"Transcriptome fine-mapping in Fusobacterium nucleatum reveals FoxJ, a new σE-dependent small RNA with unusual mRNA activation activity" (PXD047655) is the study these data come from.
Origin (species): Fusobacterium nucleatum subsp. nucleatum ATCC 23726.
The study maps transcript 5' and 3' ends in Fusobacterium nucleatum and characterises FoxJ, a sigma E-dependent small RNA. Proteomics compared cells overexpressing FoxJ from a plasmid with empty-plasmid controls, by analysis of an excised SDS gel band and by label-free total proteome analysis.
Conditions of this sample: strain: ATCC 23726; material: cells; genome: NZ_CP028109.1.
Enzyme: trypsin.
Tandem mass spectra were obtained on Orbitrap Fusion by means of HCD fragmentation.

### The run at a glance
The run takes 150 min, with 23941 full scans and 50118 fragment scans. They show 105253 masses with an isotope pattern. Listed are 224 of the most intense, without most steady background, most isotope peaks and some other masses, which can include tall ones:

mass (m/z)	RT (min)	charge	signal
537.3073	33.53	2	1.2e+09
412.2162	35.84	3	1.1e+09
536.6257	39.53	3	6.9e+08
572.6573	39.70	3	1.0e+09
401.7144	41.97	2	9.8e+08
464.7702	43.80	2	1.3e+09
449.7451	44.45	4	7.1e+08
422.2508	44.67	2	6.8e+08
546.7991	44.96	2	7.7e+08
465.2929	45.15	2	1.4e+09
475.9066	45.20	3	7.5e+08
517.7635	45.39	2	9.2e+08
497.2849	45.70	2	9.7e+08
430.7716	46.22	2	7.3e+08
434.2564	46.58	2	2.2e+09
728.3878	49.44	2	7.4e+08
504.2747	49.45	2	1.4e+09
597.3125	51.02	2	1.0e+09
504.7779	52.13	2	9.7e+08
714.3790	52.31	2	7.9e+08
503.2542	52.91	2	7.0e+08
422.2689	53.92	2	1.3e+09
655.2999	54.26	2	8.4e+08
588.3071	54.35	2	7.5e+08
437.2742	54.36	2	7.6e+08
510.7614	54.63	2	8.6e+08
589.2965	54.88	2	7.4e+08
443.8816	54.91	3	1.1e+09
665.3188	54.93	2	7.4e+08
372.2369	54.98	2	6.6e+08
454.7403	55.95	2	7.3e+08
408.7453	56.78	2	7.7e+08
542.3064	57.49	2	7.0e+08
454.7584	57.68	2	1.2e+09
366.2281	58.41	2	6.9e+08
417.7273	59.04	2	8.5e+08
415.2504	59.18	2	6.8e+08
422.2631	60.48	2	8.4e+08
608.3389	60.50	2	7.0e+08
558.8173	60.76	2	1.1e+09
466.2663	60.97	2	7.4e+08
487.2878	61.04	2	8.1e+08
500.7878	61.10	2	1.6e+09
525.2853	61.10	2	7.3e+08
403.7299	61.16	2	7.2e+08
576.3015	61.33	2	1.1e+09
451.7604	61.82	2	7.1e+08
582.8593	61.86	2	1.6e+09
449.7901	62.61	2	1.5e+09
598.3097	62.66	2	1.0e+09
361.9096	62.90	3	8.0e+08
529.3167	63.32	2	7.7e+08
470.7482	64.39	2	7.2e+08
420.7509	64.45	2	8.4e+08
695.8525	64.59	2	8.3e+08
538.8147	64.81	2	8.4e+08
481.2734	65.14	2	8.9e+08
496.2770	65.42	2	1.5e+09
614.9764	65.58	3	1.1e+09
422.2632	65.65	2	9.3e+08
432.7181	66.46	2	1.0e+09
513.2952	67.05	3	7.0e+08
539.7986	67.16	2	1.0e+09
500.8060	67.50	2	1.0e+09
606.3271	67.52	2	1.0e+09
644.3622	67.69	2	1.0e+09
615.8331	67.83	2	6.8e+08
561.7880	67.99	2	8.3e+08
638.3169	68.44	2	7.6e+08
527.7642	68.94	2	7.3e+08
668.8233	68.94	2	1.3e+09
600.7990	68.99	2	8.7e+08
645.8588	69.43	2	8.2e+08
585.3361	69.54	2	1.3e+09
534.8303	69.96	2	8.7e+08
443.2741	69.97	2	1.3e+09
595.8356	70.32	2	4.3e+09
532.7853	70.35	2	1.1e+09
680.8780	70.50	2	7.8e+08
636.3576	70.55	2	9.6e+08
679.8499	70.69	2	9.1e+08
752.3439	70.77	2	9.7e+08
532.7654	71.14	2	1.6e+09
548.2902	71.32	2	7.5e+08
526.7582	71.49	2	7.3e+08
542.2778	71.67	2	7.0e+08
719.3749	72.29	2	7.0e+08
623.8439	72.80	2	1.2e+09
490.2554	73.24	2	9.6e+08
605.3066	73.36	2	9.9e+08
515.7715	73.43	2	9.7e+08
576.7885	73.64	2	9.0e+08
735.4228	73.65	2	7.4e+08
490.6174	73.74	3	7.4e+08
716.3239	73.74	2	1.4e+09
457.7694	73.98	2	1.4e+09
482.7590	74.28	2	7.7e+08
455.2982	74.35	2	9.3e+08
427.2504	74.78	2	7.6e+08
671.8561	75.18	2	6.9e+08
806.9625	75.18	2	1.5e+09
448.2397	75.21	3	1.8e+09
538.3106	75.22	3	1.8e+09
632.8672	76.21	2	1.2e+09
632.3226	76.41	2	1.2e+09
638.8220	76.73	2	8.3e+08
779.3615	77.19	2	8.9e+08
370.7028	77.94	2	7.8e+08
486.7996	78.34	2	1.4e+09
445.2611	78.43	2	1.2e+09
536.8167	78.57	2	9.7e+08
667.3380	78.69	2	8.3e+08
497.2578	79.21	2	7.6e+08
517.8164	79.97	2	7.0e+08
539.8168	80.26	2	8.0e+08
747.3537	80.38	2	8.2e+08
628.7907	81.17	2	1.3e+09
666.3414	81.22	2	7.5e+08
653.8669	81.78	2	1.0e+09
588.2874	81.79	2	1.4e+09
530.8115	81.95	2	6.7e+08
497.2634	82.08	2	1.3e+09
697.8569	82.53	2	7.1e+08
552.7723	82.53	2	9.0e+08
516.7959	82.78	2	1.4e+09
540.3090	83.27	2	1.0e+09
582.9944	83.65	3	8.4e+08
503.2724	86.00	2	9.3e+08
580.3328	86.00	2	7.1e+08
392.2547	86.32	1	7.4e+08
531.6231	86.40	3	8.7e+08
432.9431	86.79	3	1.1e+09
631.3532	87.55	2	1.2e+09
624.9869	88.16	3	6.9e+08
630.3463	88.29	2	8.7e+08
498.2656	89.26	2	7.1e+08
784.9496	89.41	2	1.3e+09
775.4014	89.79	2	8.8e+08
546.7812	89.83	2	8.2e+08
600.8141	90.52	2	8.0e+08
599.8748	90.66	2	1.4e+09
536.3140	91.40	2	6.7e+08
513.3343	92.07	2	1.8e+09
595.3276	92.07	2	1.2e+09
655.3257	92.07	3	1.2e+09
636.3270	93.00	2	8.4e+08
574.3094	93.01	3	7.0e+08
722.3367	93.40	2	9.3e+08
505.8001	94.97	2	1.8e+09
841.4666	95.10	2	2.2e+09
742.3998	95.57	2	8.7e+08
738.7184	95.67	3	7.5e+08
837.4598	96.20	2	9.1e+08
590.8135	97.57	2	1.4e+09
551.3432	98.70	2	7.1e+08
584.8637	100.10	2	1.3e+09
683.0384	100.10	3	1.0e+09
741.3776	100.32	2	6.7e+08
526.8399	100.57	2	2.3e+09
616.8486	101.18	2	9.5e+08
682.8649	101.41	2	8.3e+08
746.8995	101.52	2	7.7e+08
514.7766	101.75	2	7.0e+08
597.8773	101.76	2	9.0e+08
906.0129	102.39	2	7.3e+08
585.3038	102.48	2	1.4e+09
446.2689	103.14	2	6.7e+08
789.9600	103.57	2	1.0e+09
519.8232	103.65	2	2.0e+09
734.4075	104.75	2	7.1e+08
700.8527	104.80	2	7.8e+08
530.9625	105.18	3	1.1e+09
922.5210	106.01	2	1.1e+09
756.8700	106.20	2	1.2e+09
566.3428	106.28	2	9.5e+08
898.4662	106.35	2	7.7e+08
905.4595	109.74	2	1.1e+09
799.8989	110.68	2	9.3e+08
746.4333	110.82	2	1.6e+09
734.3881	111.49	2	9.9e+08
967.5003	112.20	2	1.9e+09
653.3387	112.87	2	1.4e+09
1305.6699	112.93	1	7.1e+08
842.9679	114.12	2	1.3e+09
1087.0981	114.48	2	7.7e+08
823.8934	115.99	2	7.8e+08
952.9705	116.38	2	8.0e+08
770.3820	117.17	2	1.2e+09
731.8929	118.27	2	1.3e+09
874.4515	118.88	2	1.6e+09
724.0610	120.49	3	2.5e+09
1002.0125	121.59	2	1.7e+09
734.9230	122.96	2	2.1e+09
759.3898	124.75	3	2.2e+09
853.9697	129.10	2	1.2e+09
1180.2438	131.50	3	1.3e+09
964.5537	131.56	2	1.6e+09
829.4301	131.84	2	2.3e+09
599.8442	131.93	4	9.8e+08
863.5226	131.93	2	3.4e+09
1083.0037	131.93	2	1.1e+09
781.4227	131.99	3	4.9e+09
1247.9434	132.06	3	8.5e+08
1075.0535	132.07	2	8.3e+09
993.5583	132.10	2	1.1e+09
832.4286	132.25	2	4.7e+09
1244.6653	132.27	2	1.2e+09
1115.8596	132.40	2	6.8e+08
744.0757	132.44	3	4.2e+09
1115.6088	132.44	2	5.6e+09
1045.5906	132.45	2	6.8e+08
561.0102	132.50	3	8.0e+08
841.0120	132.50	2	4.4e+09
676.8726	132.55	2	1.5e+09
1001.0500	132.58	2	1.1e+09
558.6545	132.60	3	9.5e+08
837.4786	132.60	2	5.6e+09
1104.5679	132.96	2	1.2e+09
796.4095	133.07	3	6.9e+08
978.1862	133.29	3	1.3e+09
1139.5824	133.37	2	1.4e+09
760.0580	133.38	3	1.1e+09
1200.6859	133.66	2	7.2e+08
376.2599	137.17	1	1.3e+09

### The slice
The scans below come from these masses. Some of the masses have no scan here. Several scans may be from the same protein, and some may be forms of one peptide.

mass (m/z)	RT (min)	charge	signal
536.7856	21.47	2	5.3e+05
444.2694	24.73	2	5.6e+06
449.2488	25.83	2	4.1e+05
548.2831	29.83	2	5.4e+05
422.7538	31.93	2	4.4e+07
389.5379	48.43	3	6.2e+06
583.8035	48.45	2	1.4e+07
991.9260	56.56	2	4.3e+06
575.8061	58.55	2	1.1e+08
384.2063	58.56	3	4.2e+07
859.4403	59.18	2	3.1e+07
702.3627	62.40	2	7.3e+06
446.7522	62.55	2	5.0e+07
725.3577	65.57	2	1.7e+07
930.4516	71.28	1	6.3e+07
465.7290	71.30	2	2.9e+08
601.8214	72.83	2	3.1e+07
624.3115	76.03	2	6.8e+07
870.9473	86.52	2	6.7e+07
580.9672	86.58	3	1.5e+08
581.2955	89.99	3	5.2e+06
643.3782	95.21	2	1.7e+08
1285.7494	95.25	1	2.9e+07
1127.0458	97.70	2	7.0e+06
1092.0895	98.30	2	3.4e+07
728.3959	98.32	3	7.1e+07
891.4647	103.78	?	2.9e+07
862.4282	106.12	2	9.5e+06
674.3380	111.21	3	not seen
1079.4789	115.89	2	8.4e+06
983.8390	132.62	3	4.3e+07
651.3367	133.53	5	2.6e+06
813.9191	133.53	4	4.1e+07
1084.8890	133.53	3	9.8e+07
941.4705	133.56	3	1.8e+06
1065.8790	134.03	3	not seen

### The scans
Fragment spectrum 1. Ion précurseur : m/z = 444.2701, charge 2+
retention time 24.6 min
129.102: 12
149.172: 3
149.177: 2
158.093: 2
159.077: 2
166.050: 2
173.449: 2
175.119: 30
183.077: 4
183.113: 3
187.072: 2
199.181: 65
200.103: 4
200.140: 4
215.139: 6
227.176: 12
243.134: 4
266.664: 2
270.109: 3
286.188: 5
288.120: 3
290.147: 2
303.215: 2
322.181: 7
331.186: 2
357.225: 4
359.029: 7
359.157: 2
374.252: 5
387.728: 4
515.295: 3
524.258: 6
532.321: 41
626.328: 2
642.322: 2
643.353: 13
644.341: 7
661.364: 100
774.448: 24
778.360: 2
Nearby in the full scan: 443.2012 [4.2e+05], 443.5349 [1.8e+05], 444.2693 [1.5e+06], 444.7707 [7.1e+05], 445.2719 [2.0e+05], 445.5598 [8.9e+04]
Match: IIESAAKR (confidence 0.99)
Interpreted peaks:
661.364  y6
199.181  a2
532.321  y5
175.119  y1
774.448  y7
643.353  y6-H2O
227.176  b2
322.181  y6-H2O++
644.341  y6-NH3
215.139  internal IE-CO
374.252  y3
286.188  y2-NH3
357.225  y3-NH3
243.134  internal IE
200.140  internal AK
387.728  y7++
270.109  internal ESA-H2O
515.295  y5-NH3
288.120  internal ESA
303.215  y2
159.077  internal SA
266.664  y5++
331.186  y6++
158.093  y1-NH3
359.157  internal ESAA

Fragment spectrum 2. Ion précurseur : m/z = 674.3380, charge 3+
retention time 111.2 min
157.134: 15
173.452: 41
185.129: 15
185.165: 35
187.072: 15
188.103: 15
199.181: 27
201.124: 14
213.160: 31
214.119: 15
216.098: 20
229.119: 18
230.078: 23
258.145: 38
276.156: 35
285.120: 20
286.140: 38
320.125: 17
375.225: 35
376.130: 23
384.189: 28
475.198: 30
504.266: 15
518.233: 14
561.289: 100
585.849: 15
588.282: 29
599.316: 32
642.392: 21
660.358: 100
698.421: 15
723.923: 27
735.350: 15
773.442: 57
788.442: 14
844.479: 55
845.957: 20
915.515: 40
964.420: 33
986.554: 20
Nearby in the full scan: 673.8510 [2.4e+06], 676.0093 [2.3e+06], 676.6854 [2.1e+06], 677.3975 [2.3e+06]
Match: NTC[Carbamidomethyl]VLFGDGAAAAIVGEVEK (confidence 0.99)
Interpreted peaks:
561.289  y5
660.358  y6
773.442  y7
844.479  y8
915.515  y9
286.140  internal VGE
258.145  y2-H2O
375.225  y3
185.165  internal VL-CO
276.156  y2
964.420  b9
213.160  internal VL
475.198  b4
588.282  b5
230.078  internal GDG
376.130  b3
986.554  y10
216.098  b2
229.119  internal EV
320.125  internal FGD
735.350  b6
157.134  internal AI-CO
188.103  a2
504.266  y4
185.129  internal AI
214.119  internal AAA
187.072  internal GE
201.124  internal EV-CO

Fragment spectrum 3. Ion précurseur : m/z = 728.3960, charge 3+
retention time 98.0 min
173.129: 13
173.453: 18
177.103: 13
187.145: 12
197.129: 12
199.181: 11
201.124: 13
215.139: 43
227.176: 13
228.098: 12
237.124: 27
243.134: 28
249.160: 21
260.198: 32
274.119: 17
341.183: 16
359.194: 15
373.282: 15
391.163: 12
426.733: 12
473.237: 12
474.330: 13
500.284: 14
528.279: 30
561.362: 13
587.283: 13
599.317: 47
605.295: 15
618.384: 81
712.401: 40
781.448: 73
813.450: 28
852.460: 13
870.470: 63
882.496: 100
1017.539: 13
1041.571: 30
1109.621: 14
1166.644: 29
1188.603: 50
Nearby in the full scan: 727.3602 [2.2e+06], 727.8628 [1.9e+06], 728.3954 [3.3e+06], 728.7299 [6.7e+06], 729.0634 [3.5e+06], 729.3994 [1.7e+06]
Match: KGDNIALTGFGGGLTYGSTIIK (confidence 0.99)
Interpreted peaks:
882.496  y8
618.384  y6
781.448  y7
870.470  b9
1188.603  b13
599.317  b6
215.139  internal LT
712.401  b7
260.198  y2
528.279  b5
1166.644  y12
813.450  b8
359.194  internal GSTI
373.282  y3
1109.621  y11
500.284  a5
561.362  y5
852.460  b9-H2O
227.176  internal II
474.330  y4
1017.539  b10
426.733  b9-H2O++
187.145  y3++
197.129  internal LT-H2O
199.181  internal II-CO

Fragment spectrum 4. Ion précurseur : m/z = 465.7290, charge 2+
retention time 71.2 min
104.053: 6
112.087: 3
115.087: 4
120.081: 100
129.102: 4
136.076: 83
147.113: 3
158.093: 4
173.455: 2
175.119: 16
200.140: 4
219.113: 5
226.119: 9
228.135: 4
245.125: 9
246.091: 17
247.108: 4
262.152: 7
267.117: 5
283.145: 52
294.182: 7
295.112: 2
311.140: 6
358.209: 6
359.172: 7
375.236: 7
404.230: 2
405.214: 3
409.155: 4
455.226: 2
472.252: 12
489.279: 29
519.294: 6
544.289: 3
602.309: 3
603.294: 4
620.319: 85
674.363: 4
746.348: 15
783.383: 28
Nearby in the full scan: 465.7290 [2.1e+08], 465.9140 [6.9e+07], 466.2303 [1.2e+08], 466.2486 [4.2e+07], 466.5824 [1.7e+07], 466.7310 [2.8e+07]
Match: FYMNLSR (confidence 0.99)
Interpreted peaks:
120.081  imm. F
620.319  y5
136.076  imm. Y
283.145  a2
489.279  y4
783.383  y6
246.091  internal MN
175.119  y1
472.252  y4-NH3
245.125  y2-NH3
262.152  y2
375.236  y3
311.140  b2
104.053  imm. M
358.209  y3-NH3
267.117  internal YM-CO
409.155  internal YMN
158.093  y1-NH3
603.294  y5-NH3
200.140  internal NL-CO
228.135  internal NL
602.309  y5-H2O
112.087  imm. R-NH3
295.112  internal YM

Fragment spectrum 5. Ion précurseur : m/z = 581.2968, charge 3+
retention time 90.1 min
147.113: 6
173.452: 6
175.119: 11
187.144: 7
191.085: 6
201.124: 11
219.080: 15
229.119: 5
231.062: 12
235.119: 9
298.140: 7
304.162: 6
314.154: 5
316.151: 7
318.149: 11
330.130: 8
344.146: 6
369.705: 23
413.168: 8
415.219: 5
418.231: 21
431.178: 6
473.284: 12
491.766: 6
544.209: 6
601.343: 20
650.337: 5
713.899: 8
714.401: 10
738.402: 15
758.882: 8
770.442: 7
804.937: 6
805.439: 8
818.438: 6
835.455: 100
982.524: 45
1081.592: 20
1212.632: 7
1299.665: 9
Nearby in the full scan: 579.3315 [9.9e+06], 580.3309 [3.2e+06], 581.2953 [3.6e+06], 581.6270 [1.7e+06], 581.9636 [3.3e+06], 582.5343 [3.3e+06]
Match: VN[Deamidated]DLSMVFPHQANLR (confidence 0.95)
Interpreted peaks:
835.455  y7
982.524  y8
369.705  y6++
418.231  y7++
601.343  y5
1081.592  y9
738.402  y6
219.080  internal SM
473.284  y4
231.062  internal N[Deamidated]D
175.119  y1
318.149  internal SMV
201.124  internal LS
235.119  internal PH
1299.665  y11
330.130  b3
1212.632  y10
298.140  internal DLS-H2O
316.151  internal DLS
491.766  y8++
191.085  internal SM-CO
344.146  internal N[Deamidated]DL
431.178  internal N[Deamidated]DLS
229.119  internal DL
650.337  y11++

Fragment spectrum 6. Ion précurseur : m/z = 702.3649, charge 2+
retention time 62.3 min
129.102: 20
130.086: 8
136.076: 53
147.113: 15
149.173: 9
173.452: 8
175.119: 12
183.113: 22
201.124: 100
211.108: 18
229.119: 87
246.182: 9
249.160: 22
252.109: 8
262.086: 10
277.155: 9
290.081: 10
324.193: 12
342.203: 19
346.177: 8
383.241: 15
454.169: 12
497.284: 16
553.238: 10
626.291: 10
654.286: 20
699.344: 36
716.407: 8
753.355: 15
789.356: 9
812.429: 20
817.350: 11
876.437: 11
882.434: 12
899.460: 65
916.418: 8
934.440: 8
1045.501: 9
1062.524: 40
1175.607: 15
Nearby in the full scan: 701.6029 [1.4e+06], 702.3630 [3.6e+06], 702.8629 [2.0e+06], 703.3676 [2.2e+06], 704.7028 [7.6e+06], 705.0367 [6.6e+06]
Match: EVLYSLSDNHVK (confidence 0.99)
Interpreted peaks:
201.124  a2
229.119  b2
899.460  y8
136.076  imm. Y
1062.524  y9
699.344  y6
249.160  internal LY-CO
812.429  y7
129.102  y1-H2O
342.203  b3
211.108  b2-H2O
497.284  y4
1175.607  y10
147.113  y1
383.241  y3
882.434  y8-NH3
324.193  b3-H2O
454.169  internal SDNH
277.155  internal LY
246.182  y2
1045.501  y9-NH3
252.109  internal NH
130.086  y1-NH3

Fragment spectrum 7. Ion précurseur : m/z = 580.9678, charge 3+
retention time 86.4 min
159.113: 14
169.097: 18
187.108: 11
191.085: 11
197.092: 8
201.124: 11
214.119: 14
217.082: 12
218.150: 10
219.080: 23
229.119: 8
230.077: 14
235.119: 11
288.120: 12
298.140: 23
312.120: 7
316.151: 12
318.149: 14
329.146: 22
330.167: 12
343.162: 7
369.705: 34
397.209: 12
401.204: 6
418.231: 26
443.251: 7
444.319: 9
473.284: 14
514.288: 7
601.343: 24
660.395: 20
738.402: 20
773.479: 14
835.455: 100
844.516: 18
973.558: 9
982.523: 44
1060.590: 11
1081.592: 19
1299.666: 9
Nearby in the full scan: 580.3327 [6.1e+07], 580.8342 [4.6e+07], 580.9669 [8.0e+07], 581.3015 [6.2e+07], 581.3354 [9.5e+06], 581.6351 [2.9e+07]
Compared with scan 5, the neutral mass is about 0.99 Da lighter. Shared peaks include scan 5's y5, y6, y6++, y7, y7++, y8, y9 and y11. Shifted by that mass: scan 5's b3 to 329.146.
Match: VNDLSMVFPHQANLR (confidence 0.99)
Interpreted peaks:
835.455  y7
982.523  y8
369.705  y6++
418.231  y7++
601.343  y5
298.140  internal DLS-H2O
219.080  internal SM
329.146  b3
738.402  y6
1081.592  y9
230.077  internal ND
473.284  y4
318.149  internal SMV
214.119  b2
316.151  internal DLS
235.119  internal PH
191.085  internal SM-CO
201.124  internal LS
1299.666  y11
197.092  b2-NH3
229.119  internal DL
312.120  b3-NH3
343.162  internal NDL

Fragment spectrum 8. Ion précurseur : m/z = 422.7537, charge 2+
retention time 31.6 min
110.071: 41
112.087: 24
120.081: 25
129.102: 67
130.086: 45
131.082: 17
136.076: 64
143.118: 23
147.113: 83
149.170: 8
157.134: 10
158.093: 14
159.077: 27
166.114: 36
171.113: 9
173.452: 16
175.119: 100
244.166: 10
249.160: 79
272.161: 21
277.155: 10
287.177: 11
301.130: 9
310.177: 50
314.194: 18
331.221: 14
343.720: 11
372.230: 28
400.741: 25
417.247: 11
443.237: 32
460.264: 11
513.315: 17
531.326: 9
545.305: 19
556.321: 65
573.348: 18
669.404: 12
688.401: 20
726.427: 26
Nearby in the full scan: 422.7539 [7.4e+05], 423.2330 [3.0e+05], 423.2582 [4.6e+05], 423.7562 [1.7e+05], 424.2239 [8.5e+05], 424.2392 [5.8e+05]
Match: TGIIERR (confidence 0.99)
Interpreted peaks:
175.119  y1
556.321  y4-NH3
443.237  y3-NH3
372.230  y6++
159.077  b2
726.427  y6-NH3
112.087  imm. R-NH3
272.161  b3
314.194  y2-NH3
573.348  y4
131.082  a2
158.093  y1-NH3
331.221  y2
669.404  y5-NH3
460.264  y3
287.177  y4++
343.720  y5++
244.166  a3

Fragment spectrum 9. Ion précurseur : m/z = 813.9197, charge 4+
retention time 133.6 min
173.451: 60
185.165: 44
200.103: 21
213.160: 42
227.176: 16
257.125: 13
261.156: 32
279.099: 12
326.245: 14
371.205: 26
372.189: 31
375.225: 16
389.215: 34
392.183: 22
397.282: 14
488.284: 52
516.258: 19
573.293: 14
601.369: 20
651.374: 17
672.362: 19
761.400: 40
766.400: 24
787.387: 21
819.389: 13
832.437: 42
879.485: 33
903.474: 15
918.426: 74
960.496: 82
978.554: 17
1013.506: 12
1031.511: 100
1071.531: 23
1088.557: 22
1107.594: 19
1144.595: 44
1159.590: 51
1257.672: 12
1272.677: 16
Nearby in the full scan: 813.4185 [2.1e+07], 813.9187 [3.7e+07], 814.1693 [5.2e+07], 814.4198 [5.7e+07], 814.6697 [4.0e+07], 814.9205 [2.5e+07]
Match: ISKEDVDMIILATTTADYIAQGAAC[Carbamidomethyl]IVQNK (confidence 0.99)
Interpreted peaks:
1031.511  b9
960.496  y9
918.426  b8
488.284  y4
1159.590  y11
185.165  internal IV-CO
1144.595  b10
213.160  internal IV
832.437  y7
761.400  y6
389.215  y3
261.156  y2
372.189  y3-NH3
371.205  y3-H2O
1071.531  y10-NH3
1088.557  y10
392.183  internal DYI
787.387  b7
200.103  internal AQ
601.369  y5
672.362  b6
516.258  b9++
227.176  internal II
1272.677  y12
903.474  y8
573.293  b5
257.125  internal AQG
279.099  internal DY
1257.672  b11
1013.506  b9-H2O

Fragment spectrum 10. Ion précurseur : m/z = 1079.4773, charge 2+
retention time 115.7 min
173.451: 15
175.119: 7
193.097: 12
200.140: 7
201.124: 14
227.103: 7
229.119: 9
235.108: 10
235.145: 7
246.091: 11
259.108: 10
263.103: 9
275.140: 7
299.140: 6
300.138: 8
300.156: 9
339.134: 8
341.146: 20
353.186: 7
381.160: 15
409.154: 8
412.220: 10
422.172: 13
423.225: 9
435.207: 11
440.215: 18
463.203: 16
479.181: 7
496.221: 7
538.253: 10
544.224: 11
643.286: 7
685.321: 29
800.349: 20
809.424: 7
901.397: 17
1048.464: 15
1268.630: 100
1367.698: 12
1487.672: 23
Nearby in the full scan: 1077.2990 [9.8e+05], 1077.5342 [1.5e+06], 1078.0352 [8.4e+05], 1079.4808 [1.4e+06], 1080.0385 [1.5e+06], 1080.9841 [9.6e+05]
Match: GMGYYVPENVFTN[Deamidated]FDFEK (confidence 0.99)
Interpreted peaks:
685.321  y5
1487.672  y12
800.349  y6
341.146  internal PEN
440.215  internal VPEN
901.397  y7
1048.464  y8
381.160  a4
246.091  b3
538.253  y4
423.225  y3
409.154  b4
479.181  internal TN[Deamidated]FD

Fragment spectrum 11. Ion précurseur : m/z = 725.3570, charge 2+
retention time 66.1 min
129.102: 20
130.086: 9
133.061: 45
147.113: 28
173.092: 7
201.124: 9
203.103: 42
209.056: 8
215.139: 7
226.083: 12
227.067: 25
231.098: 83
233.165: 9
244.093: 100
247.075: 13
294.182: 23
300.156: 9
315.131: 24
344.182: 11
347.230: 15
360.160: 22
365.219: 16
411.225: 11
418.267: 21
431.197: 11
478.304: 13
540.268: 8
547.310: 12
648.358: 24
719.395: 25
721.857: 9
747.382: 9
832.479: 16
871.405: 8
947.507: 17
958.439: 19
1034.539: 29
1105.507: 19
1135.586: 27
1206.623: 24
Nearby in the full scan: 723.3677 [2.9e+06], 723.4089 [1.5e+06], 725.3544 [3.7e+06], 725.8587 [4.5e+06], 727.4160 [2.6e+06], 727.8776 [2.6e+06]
Match: DQATSDLATEASLK (confidence 0.99)
Interpreted peaks:
244.093  b2
1034.539  y10
147.113  y1
1135.586  y11
227.067  b2-NH3
719.395  y7
648.358  y6
315.131  b3
1206.623  y12
418.267  y4
129.102  y1-H2O
947.507  y9
832.479  y8
347.230  y3
226.083  b2-H2O
547.310  y5
130.086  y1-NH3
201.124  internal SL
300.156  internal DLA
173.092  internal AT
Probably mixed in: TEIFSTTEETYK (2+), giving b2 231.098, b3 344.182, y3 411.225, y4 540.268, y7 871.405, y8 958.439, y9 1105.507

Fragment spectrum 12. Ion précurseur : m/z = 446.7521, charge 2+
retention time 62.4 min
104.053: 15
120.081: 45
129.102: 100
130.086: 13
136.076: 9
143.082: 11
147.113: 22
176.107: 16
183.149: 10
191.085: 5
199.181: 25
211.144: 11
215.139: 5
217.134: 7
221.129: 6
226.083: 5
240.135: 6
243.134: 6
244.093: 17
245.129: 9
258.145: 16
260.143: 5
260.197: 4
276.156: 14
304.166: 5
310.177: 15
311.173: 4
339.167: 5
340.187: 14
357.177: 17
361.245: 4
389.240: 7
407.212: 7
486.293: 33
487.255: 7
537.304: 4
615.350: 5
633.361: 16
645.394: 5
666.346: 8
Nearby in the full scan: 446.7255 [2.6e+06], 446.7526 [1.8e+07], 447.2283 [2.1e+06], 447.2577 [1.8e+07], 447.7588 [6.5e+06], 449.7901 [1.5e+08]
Match: MKFPLEK (confidence 0.99)
Interpreted peaks:
129.102  y1-H2O
120.081  imm. F
486.293  y4
147.113  y1
258.145  y2-H2O
633.361  y5
104.053  imm. M
276.156  y2
340.187  internal PLE
130.086  y1-NH3
487.255  internal FPLE
389.240  y3
407.212  b3
260.143  b2
615.350  y5-H2O

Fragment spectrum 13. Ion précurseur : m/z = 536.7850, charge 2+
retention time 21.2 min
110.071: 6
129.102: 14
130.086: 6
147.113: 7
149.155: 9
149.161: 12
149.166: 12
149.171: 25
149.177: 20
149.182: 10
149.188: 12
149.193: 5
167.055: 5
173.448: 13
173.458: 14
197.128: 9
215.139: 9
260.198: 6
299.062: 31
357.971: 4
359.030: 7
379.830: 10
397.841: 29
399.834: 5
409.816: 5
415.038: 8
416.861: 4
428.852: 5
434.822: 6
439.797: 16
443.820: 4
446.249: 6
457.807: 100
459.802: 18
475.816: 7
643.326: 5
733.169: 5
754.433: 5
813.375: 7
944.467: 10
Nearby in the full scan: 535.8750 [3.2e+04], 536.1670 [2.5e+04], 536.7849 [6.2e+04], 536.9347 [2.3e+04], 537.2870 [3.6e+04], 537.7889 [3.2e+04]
Match: KPNNEETIK (confidence 0.70) / anything else (confidence 0.30)
Interpreted peaks:
129.102  y1-H2O
944.467  y8
813.375  b7
147.113  y1
130.086  y1-NH3
260.198  y2

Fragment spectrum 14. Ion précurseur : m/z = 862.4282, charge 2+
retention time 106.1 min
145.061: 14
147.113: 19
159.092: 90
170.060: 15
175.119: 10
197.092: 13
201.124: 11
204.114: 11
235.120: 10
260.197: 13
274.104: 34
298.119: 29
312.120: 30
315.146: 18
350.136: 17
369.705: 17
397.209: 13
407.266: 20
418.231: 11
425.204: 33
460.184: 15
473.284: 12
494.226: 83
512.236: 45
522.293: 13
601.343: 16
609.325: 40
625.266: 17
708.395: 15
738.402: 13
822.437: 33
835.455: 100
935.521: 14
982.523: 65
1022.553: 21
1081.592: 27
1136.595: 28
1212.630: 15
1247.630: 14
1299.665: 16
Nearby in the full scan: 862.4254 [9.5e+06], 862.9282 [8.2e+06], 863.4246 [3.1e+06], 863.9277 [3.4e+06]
Against scan 7, the neutral mass is about 17.04 Da lighter. Shared peaks include scan 7's y4, y5, y6, y7, y7++, y8, y9 and y11.
Match: VN[Ammonia-loss]DLSMVFPHQANLR (confidence 0.75) / anything else (confidence 0.25)
Interpreted peaks:
835.455  y7
494.226  b5-H2O
982.523  y8
512.236  b5
425.204  b4
312.120  b3
1081.592  y9
625.266  b6-H2O
1299.665  y11
601.343  y5
1212.630  y10
738.402  y6
197.092  b2
397.209  a4
473.284  y4
418.231  y7++
201.124  internal LS
175.119  y1
235.120  internal PH

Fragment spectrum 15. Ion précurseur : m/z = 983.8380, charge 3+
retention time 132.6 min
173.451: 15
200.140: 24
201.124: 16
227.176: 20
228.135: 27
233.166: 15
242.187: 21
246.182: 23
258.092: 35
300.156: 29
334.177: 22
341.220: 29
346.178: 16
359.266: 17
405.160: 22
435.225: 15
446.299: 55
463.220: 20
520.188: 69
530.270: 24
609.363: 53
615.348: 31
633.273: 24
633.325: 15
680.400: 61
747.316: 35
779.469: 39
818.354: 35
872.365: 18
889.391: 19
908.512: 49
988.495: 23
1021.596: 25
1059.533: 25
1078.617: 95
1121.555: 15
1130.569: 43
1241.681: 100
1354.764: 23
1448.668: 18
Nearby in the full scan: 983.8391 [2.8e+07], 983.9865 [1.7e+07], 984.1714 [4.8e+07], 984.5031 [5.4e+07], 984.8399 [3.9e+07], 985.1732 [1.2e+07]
Match: KIPC[Carbamidomethyl]FDLNAAC[Carbamidomethyl]TGFIYGLEVAYSLVK (confidence 0.99)
Interpreted peaks:
1241.681  y11
1078.617  y10
520.188  internal PC[Carbamidomethyl]FD
680.400  y6
446.299  y4
609.363  y5
908.512  y8
1130.569  b10
779.469  y7
258.092  internal PC[Carbamidomethyl]
747.316  internal PC[Carbamidomethyl]FDLN
300.156  internal GLE
228.135  internal LN
1059.533  b9
1021.596  y9
633.273  internal PC[Carbamidomethyl]FDL
530.270  b9++
200.140  internal LN-CO
246.182  y2
988.495  b8
1354.764  y12
334.177  internal IYG
405.160  internal PC[Carbamidomethyl]F
242.187  b2
463.220  internal YGLE
1448.668  b13
359.266  y3
201.124  internal SL
435.225  internal AYSL

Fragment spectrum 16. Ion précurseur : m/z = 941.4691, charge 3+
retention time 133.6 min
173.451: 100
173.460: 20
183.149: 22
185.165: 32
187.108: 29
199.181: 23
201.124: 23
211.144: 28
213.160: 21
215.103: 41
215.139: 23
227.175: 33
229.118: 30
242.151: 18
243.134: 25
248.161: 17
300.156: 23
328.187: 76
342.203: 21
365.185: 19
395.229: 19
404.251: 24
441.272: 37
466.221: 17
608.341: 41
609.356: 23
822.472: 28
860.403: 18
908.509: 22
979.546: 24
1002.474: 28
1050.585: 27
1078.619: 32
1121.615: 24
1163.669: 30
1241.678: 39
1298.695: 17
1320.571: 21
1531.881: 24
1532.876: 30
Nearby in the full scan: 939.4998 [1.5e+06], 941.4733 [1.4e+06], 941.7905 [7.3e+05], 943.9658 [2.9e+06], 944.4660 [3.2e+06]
Match: IPC[Carbamidomethyl]FDLNAAC[Carbamidomethyl]TGFIYGLEVAYSLVK isolated at M+1 (confidence 0.90)
Interpreted peaks:
1241.678  y11
1078.619  y10
1002.474  b9
211.144  b2
215.139  y4-NH3++
300.156  internal GLE
609.356  y5
908.509  y8
183.149  a2
1320.571  b12
342.203  internal LEV
860.403  b7

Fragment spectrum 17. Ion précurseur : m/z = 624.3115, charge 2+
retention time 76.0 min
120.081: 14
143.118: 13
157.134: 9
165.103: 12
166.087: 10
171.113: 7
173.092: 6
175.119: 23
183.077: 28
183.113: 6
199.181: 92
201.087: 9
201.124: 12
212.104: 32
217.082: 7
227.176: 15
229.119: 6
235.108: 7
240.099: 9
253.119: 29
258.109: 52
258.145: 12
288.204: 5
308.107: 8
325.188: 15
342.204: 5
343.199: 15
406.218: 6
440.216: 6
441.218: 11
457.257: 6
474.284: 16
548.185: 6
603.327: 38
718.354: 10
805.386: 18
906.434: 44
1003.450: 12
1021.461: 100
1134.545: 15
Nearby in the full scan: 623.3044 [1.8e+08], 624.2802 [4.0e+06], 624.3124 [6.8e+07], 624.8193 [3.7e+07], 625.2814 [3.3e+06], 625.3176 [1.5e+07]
Match: IIDTSDEWIR (confidence 0.90)
Interpreted peaks:
1021.461  y8
199.181  a2
906.434  y7
603.327  y4
175.119  y1
805.386  y6
474.284  y3
1134.545  y9
227.176  b2
201.124  internal ID-CO
1003.450  y8-H2O
718.354  y5
217.082  internal DT
457.257  y3-NH3
229.119  internal ID
342.204  b3
288.204  y2

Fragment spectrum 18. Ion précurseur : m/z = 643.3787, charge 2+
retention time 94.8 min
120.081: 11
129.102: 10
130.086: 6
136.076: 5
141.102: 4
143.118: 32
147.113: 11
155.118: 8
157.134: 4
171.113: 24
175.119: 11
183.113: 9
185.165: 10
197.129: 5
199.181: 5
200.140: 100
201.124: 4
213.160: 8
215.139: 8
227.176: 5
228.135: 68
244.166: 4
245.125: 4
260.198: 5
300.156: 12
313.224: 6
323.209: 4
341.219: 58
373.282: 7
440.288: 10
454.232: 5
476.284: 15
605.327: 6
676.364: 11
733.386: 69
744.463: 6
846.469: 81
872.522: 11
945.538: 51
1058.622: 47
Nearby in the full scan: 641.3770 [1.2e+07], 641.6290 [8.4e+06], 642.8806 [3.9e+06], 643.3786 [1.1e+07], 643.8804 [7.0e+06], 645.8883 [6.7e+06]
Match: NILVIGAETLSR (confidence 0.99)
Interpreted peaks:
200.140  a2
846.469  y8
733.386  y7
228.135  b2
341.219  b3
945.538  y9
1058.622  y10
143.118  internal IG-CO
171.113  internal IG
476.284  y4
175.119  y1
676.364  y6
185.165  internal LV-CO
440.288  b4
183.113  internal LS-H2O
213.160  internal LV
215.139  internal TL
605.327  y5
313.224  a3
227.176  internal IL
197.129  internal TL-H2O
199.181  internal IL-CO
245.125  y2-NH3
323.209  b3-H2O
201.124  internal LS

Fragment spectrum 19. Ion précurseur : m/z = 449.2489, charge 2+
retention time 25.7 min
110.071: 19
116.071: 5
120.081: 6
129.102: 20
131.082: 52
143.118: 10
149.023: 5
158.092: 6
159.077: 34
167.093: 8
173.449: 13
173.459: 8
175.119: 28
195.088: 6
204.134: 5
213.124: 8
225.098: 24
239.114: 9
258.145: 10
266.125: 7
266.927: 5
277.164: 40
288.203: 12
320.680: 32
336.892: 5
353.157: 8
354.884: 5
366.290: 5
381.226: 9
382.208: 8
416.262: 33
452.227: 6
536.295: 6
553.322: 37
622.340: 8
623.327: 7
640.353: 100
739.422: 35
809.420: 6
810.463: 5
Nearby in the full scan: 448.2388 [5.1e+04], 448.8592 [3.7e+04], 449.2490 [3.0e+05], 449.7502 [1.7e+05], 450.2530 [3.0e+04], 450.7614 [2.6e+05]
Match: SAVSHQLR (confidence 0.99)
Interpreted peaks:
640.353  y5
131.082  a2
277.164  y4++
553.322  y4
739.422  y6
159.077  b2
416.262  y3
320.680  y5++
175.119  y1
225.098  internal SH
110.071  imm. H
288.203  y2
258.145  b3
353.157  internal SHQ
622.340  y5-H2O
623.327  y5-NH3
266.125  internal HQ
158.092  y1-NH3
452.227  internal VSHQ
536.295  y4-NH3
810.463  y7

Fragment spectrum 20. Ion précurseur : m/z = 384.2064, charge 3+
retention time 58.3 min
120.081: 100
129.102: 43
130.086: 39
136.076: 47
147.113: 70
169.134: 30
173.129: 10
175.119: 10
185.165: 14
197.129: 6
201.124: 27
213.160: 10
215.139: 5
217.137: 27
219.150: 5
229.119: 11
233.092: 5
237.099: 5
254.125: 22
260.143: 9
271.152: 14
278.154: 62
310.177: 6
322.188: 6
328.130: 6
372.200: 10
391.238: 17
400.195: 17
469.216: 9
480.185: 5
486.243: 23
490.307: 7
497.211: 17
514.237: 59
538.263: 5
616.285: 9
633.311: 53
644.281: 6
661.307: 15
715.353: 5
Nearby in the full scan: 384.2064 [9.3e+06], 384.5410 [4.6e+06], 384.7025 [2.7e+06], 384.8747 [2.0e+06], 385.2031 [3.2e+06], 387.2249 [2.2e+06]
Match: NRENFVIMK (confidence 0.99)
Interpreted peaks:
120.081  imm. F
147.113  y1
278.154  y2
514.237  b4
633.311  a5
129.102  y1-H2O
130.086  y1-NH3
486.243  a4
254.125  b2-NH3
391.238  y3
400.195  b3
497.211  b4-NH3
661.307  b5
271.152  b2
185.165  internal VI-CO
372.200  a3
213.160  internal VI
260.143  y2-H2O
490.307  y4
644.281  b5-NH3

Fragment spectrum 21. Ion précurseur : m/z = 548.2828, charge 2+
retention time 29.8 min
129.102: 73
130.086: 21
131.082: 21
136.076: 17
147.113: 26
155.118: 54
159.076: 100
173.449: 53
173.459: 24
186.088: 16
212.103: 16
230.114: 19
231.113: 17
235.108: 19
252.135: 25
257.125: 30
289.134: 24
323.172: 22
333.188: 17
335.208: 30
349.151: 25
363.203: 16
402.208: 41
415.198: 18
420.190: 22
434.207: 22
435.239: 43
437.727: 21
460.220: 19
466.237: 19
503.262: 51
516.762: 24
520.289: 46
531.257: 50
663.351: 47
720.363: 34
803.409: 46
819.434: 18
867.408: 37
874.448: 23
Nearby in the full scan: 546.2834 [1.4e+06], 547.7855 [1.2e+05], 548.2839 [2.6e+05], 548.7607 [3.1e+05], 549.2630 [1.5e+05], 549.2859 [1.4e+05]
Match: no confident match

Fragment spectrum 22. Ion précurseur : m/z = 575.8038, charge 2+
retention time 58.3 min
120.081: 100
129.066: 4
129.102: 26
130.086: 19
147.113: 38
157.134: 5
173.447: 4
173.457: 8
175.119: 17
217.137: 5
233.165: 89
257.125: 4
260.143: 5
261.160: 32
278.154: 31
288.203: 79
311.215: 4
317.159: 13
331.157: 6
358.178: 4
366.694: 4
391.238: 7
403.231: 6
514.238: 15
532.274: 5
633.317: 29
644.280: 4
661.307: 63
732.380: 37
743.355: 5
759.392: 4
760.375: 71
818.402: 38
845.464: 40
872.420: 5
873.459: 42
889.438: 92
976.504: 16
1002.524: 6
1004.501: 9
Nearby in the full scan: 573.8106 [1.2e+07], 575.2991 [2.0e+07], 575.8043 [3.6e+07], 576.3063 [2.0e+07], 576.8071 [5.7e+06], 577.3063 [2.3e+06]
The same neutral mass as scan 20, in a different charge state and at about the same time. Shared peaks include that scan's b4, b5, y1, y2 and y3.
Match: NRENFVIMK (confidence 0.99)
Interpreted peaks:
120.081  imm. F
760.375  b6
661.307  b5
873.459  b7
845.464  a7
147.113  y1
732.380  a6
278.154  y2
129.102  y1-H2O
130.086  y1-NH3
976.504  a8
514.238  b4
1004.501  b8
391.238  y3
331.157  b5++
743.355  b6-NH3
260.143  y2-H2O
644.280  b5-NH3

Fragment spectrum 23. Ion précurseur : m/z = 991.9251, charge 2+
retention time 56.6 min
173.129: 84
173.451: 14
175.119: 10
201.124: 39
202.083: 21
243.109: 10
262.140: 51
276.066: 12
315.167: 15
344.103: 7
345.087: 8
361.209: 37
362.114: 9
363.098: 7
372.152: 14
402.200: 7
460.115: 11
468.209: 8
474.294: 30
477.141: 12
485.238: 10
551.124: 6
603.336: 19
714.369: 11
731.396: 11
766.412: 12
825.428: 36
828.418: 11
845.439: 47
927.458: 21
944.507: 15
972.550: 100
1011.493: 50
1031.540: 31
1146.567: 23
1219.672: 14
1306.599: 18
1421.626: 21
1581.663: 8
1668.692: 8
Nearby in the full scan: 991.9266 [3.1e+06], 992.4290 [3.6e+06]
Match: TVNSC[Carbamidomethyl]DC[Carbamidomethyl]DSVNQELVDK (confidence 0.99)
Interpreted peaks:
173.129  a2
262.140  y2
845.439  y7
201.124  b2
361.209  y3
1031.540  y9
474.294  y4
1146.567  y10
1421.626  y12
202.083  internal NS
603.336  y5
1306.599  y11
315.167  b3
944.507  y8
372.152  internal NQE
276.066  internal C[Carbamidomethyl]D
477.141  internal NSC[Carbamidomethyl]D
731.396  y6
828.418  y7-NH3
714.369  y6-NH3
485.238  internal NQEL
243.109  internal NQ
362.114  internal NSC[Carbamidomethyl]
345.087  internal SC[Carbamidomethyl]D-H2O
1668.692  y14
1581.663  y13
363.098  internal SC[Carbamidomethyl]D
402.200  b4
344.103  internal NSC[Carbamidomethyl]-H2O
551.124  internal C[Carbamidomethyl]DC[Carbamidomethyl]D

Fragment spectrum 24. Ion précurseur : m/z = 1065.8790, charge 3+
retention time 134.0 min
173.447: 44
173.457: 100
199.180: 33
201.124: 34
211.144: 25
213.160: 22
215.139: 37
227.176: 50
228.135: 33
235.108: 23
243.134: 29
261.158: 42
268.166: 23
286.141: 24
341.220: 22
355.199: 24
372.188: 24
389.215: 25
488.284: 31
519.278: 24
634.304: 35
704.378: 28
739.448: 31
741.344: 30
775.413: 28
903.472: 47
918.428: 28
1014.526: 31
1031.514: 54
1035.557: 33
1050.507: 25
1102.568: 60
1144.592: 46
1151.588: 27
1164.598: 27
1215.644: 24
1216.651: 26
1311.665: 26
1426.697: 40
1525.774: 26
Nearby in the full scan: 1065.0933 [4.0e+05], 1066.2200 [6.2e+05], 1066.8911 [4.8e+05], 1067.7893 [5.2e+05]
Against scan 9, this peptide measures about 57.03 Da lighter. Shared peaks include scan 9's b8, b9, b10, y2, y3 and y4. Moved by the same mass: that scan's y6 to 704.378, y7 to 775.413, y9 to 903.472, y11 to 1102.568, y12 to 1215.644.
Match: ISKEDVDMIILATTTADYIAQGAACIVQNK (confidence 0.90)
Interpreted peaks:
1102.568  y11
1031.514  b9
903.472  y9
1144.592  b10
261.158  y2
201.124  b2
488.284  y4
704.378  y6
775.413  y7
918.428  b8
1216.651  y12 iso1
389.215  y3
1215.644  y12
372.188  y3-NH3
341.220  internal IVQ

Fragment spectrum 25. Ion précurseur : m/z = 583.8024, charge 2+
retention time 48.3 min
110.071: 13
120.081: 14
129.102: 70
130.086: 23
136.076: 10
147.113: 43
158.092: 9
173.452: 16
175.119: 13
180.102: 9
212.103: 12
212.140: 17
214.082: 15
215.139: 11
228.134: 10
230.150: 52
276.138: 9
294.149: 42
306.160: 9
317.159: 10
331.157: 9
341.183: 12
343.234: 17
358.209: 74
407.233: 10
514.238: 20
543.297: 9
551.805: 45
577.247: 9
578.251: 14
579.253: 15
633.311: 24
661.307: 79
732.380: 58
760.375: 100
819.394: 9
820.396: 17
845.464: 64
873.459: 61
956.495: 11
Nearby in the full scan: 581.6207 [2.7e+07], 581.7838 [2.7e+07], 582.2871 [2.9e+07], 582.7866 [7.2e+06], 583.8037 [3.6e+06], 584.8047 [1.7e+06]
Compared with scan 20, the neutral mass is about 15.99 Da heavier. Shared peaks include scan 20's b4, b5 and y1. Moved by the same mass: scan 20's y2 to 294.149, y3 to 407.233.
Match: NRENFVIM[Oxidation]K (confidence 0.99)
Interpreted peaks:
760.375  b6
661.307  b5
129.102  y1-H2O
845.464  a7
873.459  b7
732.380  a6
230.150  y2-CH4SO
551.805  p-CH4SO++
147.113  y1
294.149  y2
633.311  a5
130.086  y1-NH3
514.238  b4
343.234  y3-CH4SO
120.081  imm. F
956.495  b8-CH4SO
407.233  y3
276.138  y2-H2O
331.157  b5++

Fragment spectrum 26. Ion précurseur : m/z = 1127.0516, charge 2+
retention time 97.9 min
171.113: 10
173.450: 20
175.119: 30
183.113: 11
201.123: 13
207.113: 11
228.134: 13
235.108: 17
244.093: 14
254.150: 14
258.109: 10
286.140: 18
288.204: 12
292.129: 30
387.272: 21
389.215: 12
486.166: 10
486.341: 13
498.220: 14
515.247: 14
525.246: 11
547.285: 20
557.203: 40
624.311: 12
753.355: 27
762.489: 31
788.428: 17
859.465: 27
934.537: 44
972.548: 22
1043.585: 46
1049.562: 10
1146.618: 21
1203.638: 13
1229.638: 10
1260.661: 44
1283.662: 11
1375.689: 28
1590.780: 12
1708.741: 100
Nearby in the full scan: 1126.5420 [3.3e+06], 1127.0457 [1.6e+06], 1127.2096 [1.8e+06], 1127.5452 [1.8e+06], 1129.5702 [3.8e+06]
Match: no peptide assigned

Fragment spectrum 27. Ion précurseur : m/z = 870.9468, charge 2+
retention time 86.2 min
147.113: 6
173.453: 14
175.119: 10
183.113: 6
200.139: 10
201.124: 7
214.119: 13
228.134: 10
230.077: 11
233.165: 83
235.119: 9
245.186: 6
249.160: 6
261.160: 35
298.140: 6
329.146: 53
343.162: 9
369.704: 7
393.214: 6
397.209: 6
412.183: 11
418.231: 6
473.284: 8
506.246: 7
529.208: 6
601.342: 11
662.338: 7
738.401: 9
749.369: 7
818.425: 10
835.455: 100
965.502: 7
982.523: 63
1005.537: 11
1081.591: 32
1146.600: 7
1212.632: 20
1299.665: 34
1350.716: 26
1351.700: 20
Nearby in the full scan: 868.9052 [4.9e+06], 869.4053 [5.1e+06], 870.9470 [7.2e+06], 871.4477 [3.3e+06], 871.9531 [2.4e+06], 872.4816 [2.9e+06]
Same neutral mass as scan 7, at another charge and at about the same time. Shared peaks include scan 7's y4, y5, y6, y7, y7++, y8, y9 and y11.
Match: VNDLSMVFPHQANLR (confidence 0.99)
Interpreted peaks:
835.455  y7
982.523  y8
329.146  b3
1299.665  y11
1081.591  y9
1212.632  y10
214.119  b2
601.342  y5
230.077  internal ND
175.119  y1
818.425  y7-NH3
228.134  internal NL
200.139  internal NL-CO
343.162  internal NDL
738.401  y6
235.119  internal PH
473.284  y4
201.124  internal LS
965.502  y8-NH3
418.231  y7++
183.113  internal LS-H2O

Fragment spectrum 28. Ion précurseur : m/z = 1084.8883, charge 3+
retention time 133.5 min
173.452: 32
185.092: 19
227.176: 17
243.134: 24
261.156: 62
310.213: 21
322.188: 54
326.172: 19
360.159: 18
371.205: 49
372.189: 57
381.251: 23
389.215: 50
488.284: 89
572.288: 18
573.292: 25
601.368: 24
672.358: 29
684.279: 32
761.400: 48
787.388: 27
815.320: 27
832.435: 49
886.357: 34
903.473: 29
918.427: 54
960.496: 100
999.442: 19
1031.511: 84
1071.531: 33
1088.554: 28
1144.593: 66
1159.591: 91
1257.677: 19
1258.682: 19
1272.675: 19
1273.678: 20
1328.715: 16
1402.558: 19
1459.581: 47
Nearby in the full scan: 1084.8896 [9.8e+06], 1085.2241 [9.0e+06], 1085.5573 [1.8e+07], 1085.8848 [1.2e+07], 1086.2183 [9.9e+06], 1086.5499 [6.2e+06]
The same neutral mass as scan 9, in a different charge state and at about the same time. The peaks in common include that scan's y5, y6, y7, y8, y9, y10, y11 and y12.
Match: ISKEDVDMIILATTTADYIAQGAAC[Carbamidomethyl]IVQNK (confidence 0.99)
Interpreted peaks:
960.496  y9
1159.591  y11
488.284  y4
1031.511  b9
1144.593  b10
261.156  y2
372.189  y3-NH3
918.427  b8
389.215  y3
371.205  y3-H2O
832.435  y7
761.400  y6
1071.531  y10-NH3
903.473  y8
672.358  b6
1088.554  y10
787.388  b7
573.292  b5
601.368  y5
1273.678  y12 iso1
1272.675  y12
1258.682  b11 iso1
1257.677  b11
360.159  internal DMI
227.176  internal II
1328.715  b12
Probably mixed in: IETFPLPVIAVINGFALGGGC[Carbamidomethyl]ELAMSC[Carbamidomethyl]DFR (3+), giving b2 243.134, y2 322.188, y5 684.279, y6 815.320, y7 886.357, y8 999.442, y12 1402.558, y13 1459.581

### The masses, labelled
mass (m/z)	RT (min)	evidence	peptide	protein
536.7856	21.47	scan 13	KPNNEETIK (uncertain)	fabH, if the peptide is right
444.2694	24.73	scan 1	IIESAAKR	fabH
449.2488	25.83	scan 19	SAVSHQLR	arsR
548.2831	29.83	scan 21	unknown	-
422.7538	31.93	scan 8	TGIIERR	fabH
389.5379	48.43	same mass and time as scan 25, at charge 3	NRENFVIM[Oxidation]K	fabH
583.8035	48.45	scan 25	NRENFVIM[Oxidation]K	fabH
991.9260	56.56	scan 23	TVNSC[Carbamidomethyl]DC[Carbamidomethyl]DSVNQELVDK	arsR
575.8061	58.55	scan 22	NRENFVIMK	fabH
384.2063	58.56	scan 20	NRENFVIMK	fabH
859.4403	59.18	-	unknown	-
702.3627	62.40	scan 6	EVLYSLSDNHVK	arsR
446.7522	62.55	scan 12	MKFPLEK	fabH
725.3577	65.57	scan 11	DQATSDLATEASLK	fabH
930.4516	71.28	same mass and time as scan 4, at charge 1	FYMNLSR	fabH
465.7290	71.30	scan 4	FYMNLSR	fabH
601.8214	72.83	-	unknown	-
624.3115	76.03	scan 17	IIDTSDEWIR	fabH
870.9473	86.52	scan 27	VNDLSMVFPHQANLR	fabH
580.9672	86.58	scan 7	VNDLSMVFPHQANLR	fabH
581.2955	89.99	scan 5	VN[Deamidated]DLSMVFPHQANLR	fabH
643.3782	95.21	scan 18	NILVIGAETLSR	fabH
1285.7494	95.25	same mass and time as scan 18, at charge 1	NILVIGAETLSR	fabH
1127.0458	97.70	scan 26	unknown	-
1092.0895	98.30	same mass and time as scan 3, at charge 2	KGDNIALTGFGGGLTYGSTIIK	fabH
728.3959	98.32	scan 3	KGDNIALTGFGGGLTYGSTIIK	fabH
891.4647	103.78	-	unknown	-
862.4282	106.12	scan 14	VN[Ammonia-loss]DLSMVFPHQANLR (uncertain)	fabH, if the peptide is right
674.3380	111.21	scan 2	NTC[Carbamidomethyl]VLFGDGAAAAIVGEVEK	a variant or close relative of fabH
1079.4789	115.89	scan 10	GMGYYVPENVFTN[Deamidated]FDFEK	fabH
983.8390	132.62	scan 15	KIPC[Carbamidomethyl]FDLNAAC[Carbamidomethyl]TGFIYGLEVAYSLVK	fabH
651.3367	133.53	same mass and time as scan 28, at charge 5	ISKEDVDMIILATTTADYIAQGAAC[Carbamidomethyl]IVQNK	fabH
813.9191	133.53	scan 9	ISKEDVDMIILATTTADYIAQGAAC[Carbamidomethyl]IVQNK	fabH
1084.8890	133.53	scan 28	ISKEDVDMIILATTTADYIAQGAAC[Carbamidomethyl]IVQNK	fabH
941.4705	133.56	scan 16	IPC[Carbamidomethyl]FDLNAAC[Carbamidomethyl]TGFIYGLEVAYSLVK isolated at M+1	fabH
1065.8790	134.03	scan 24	ISKEDVDMIILATTTADYIAQGAACIVQNK	fabH

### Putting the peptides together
- Scans 1, 2, 3, 4, 5, 7, 8, 9, 10, 11, 12, 15, 16, 17, 18, 20, 22, 24, 25, 27 and 28: 15 peptides of Beta-ketoacyl-[acyl-carrier-protein] synthase III (fabH, Q8RGX7) or of its close relatives. Scans 13 and 14 may belong here too.
- Scans 6, 19 and 23: 3 peptides of Transcriptional regulator, ArsR family (arsR, D5RDZ9). These scans cover residues 6-22, 74-81 and 97-108 of its 125 residues.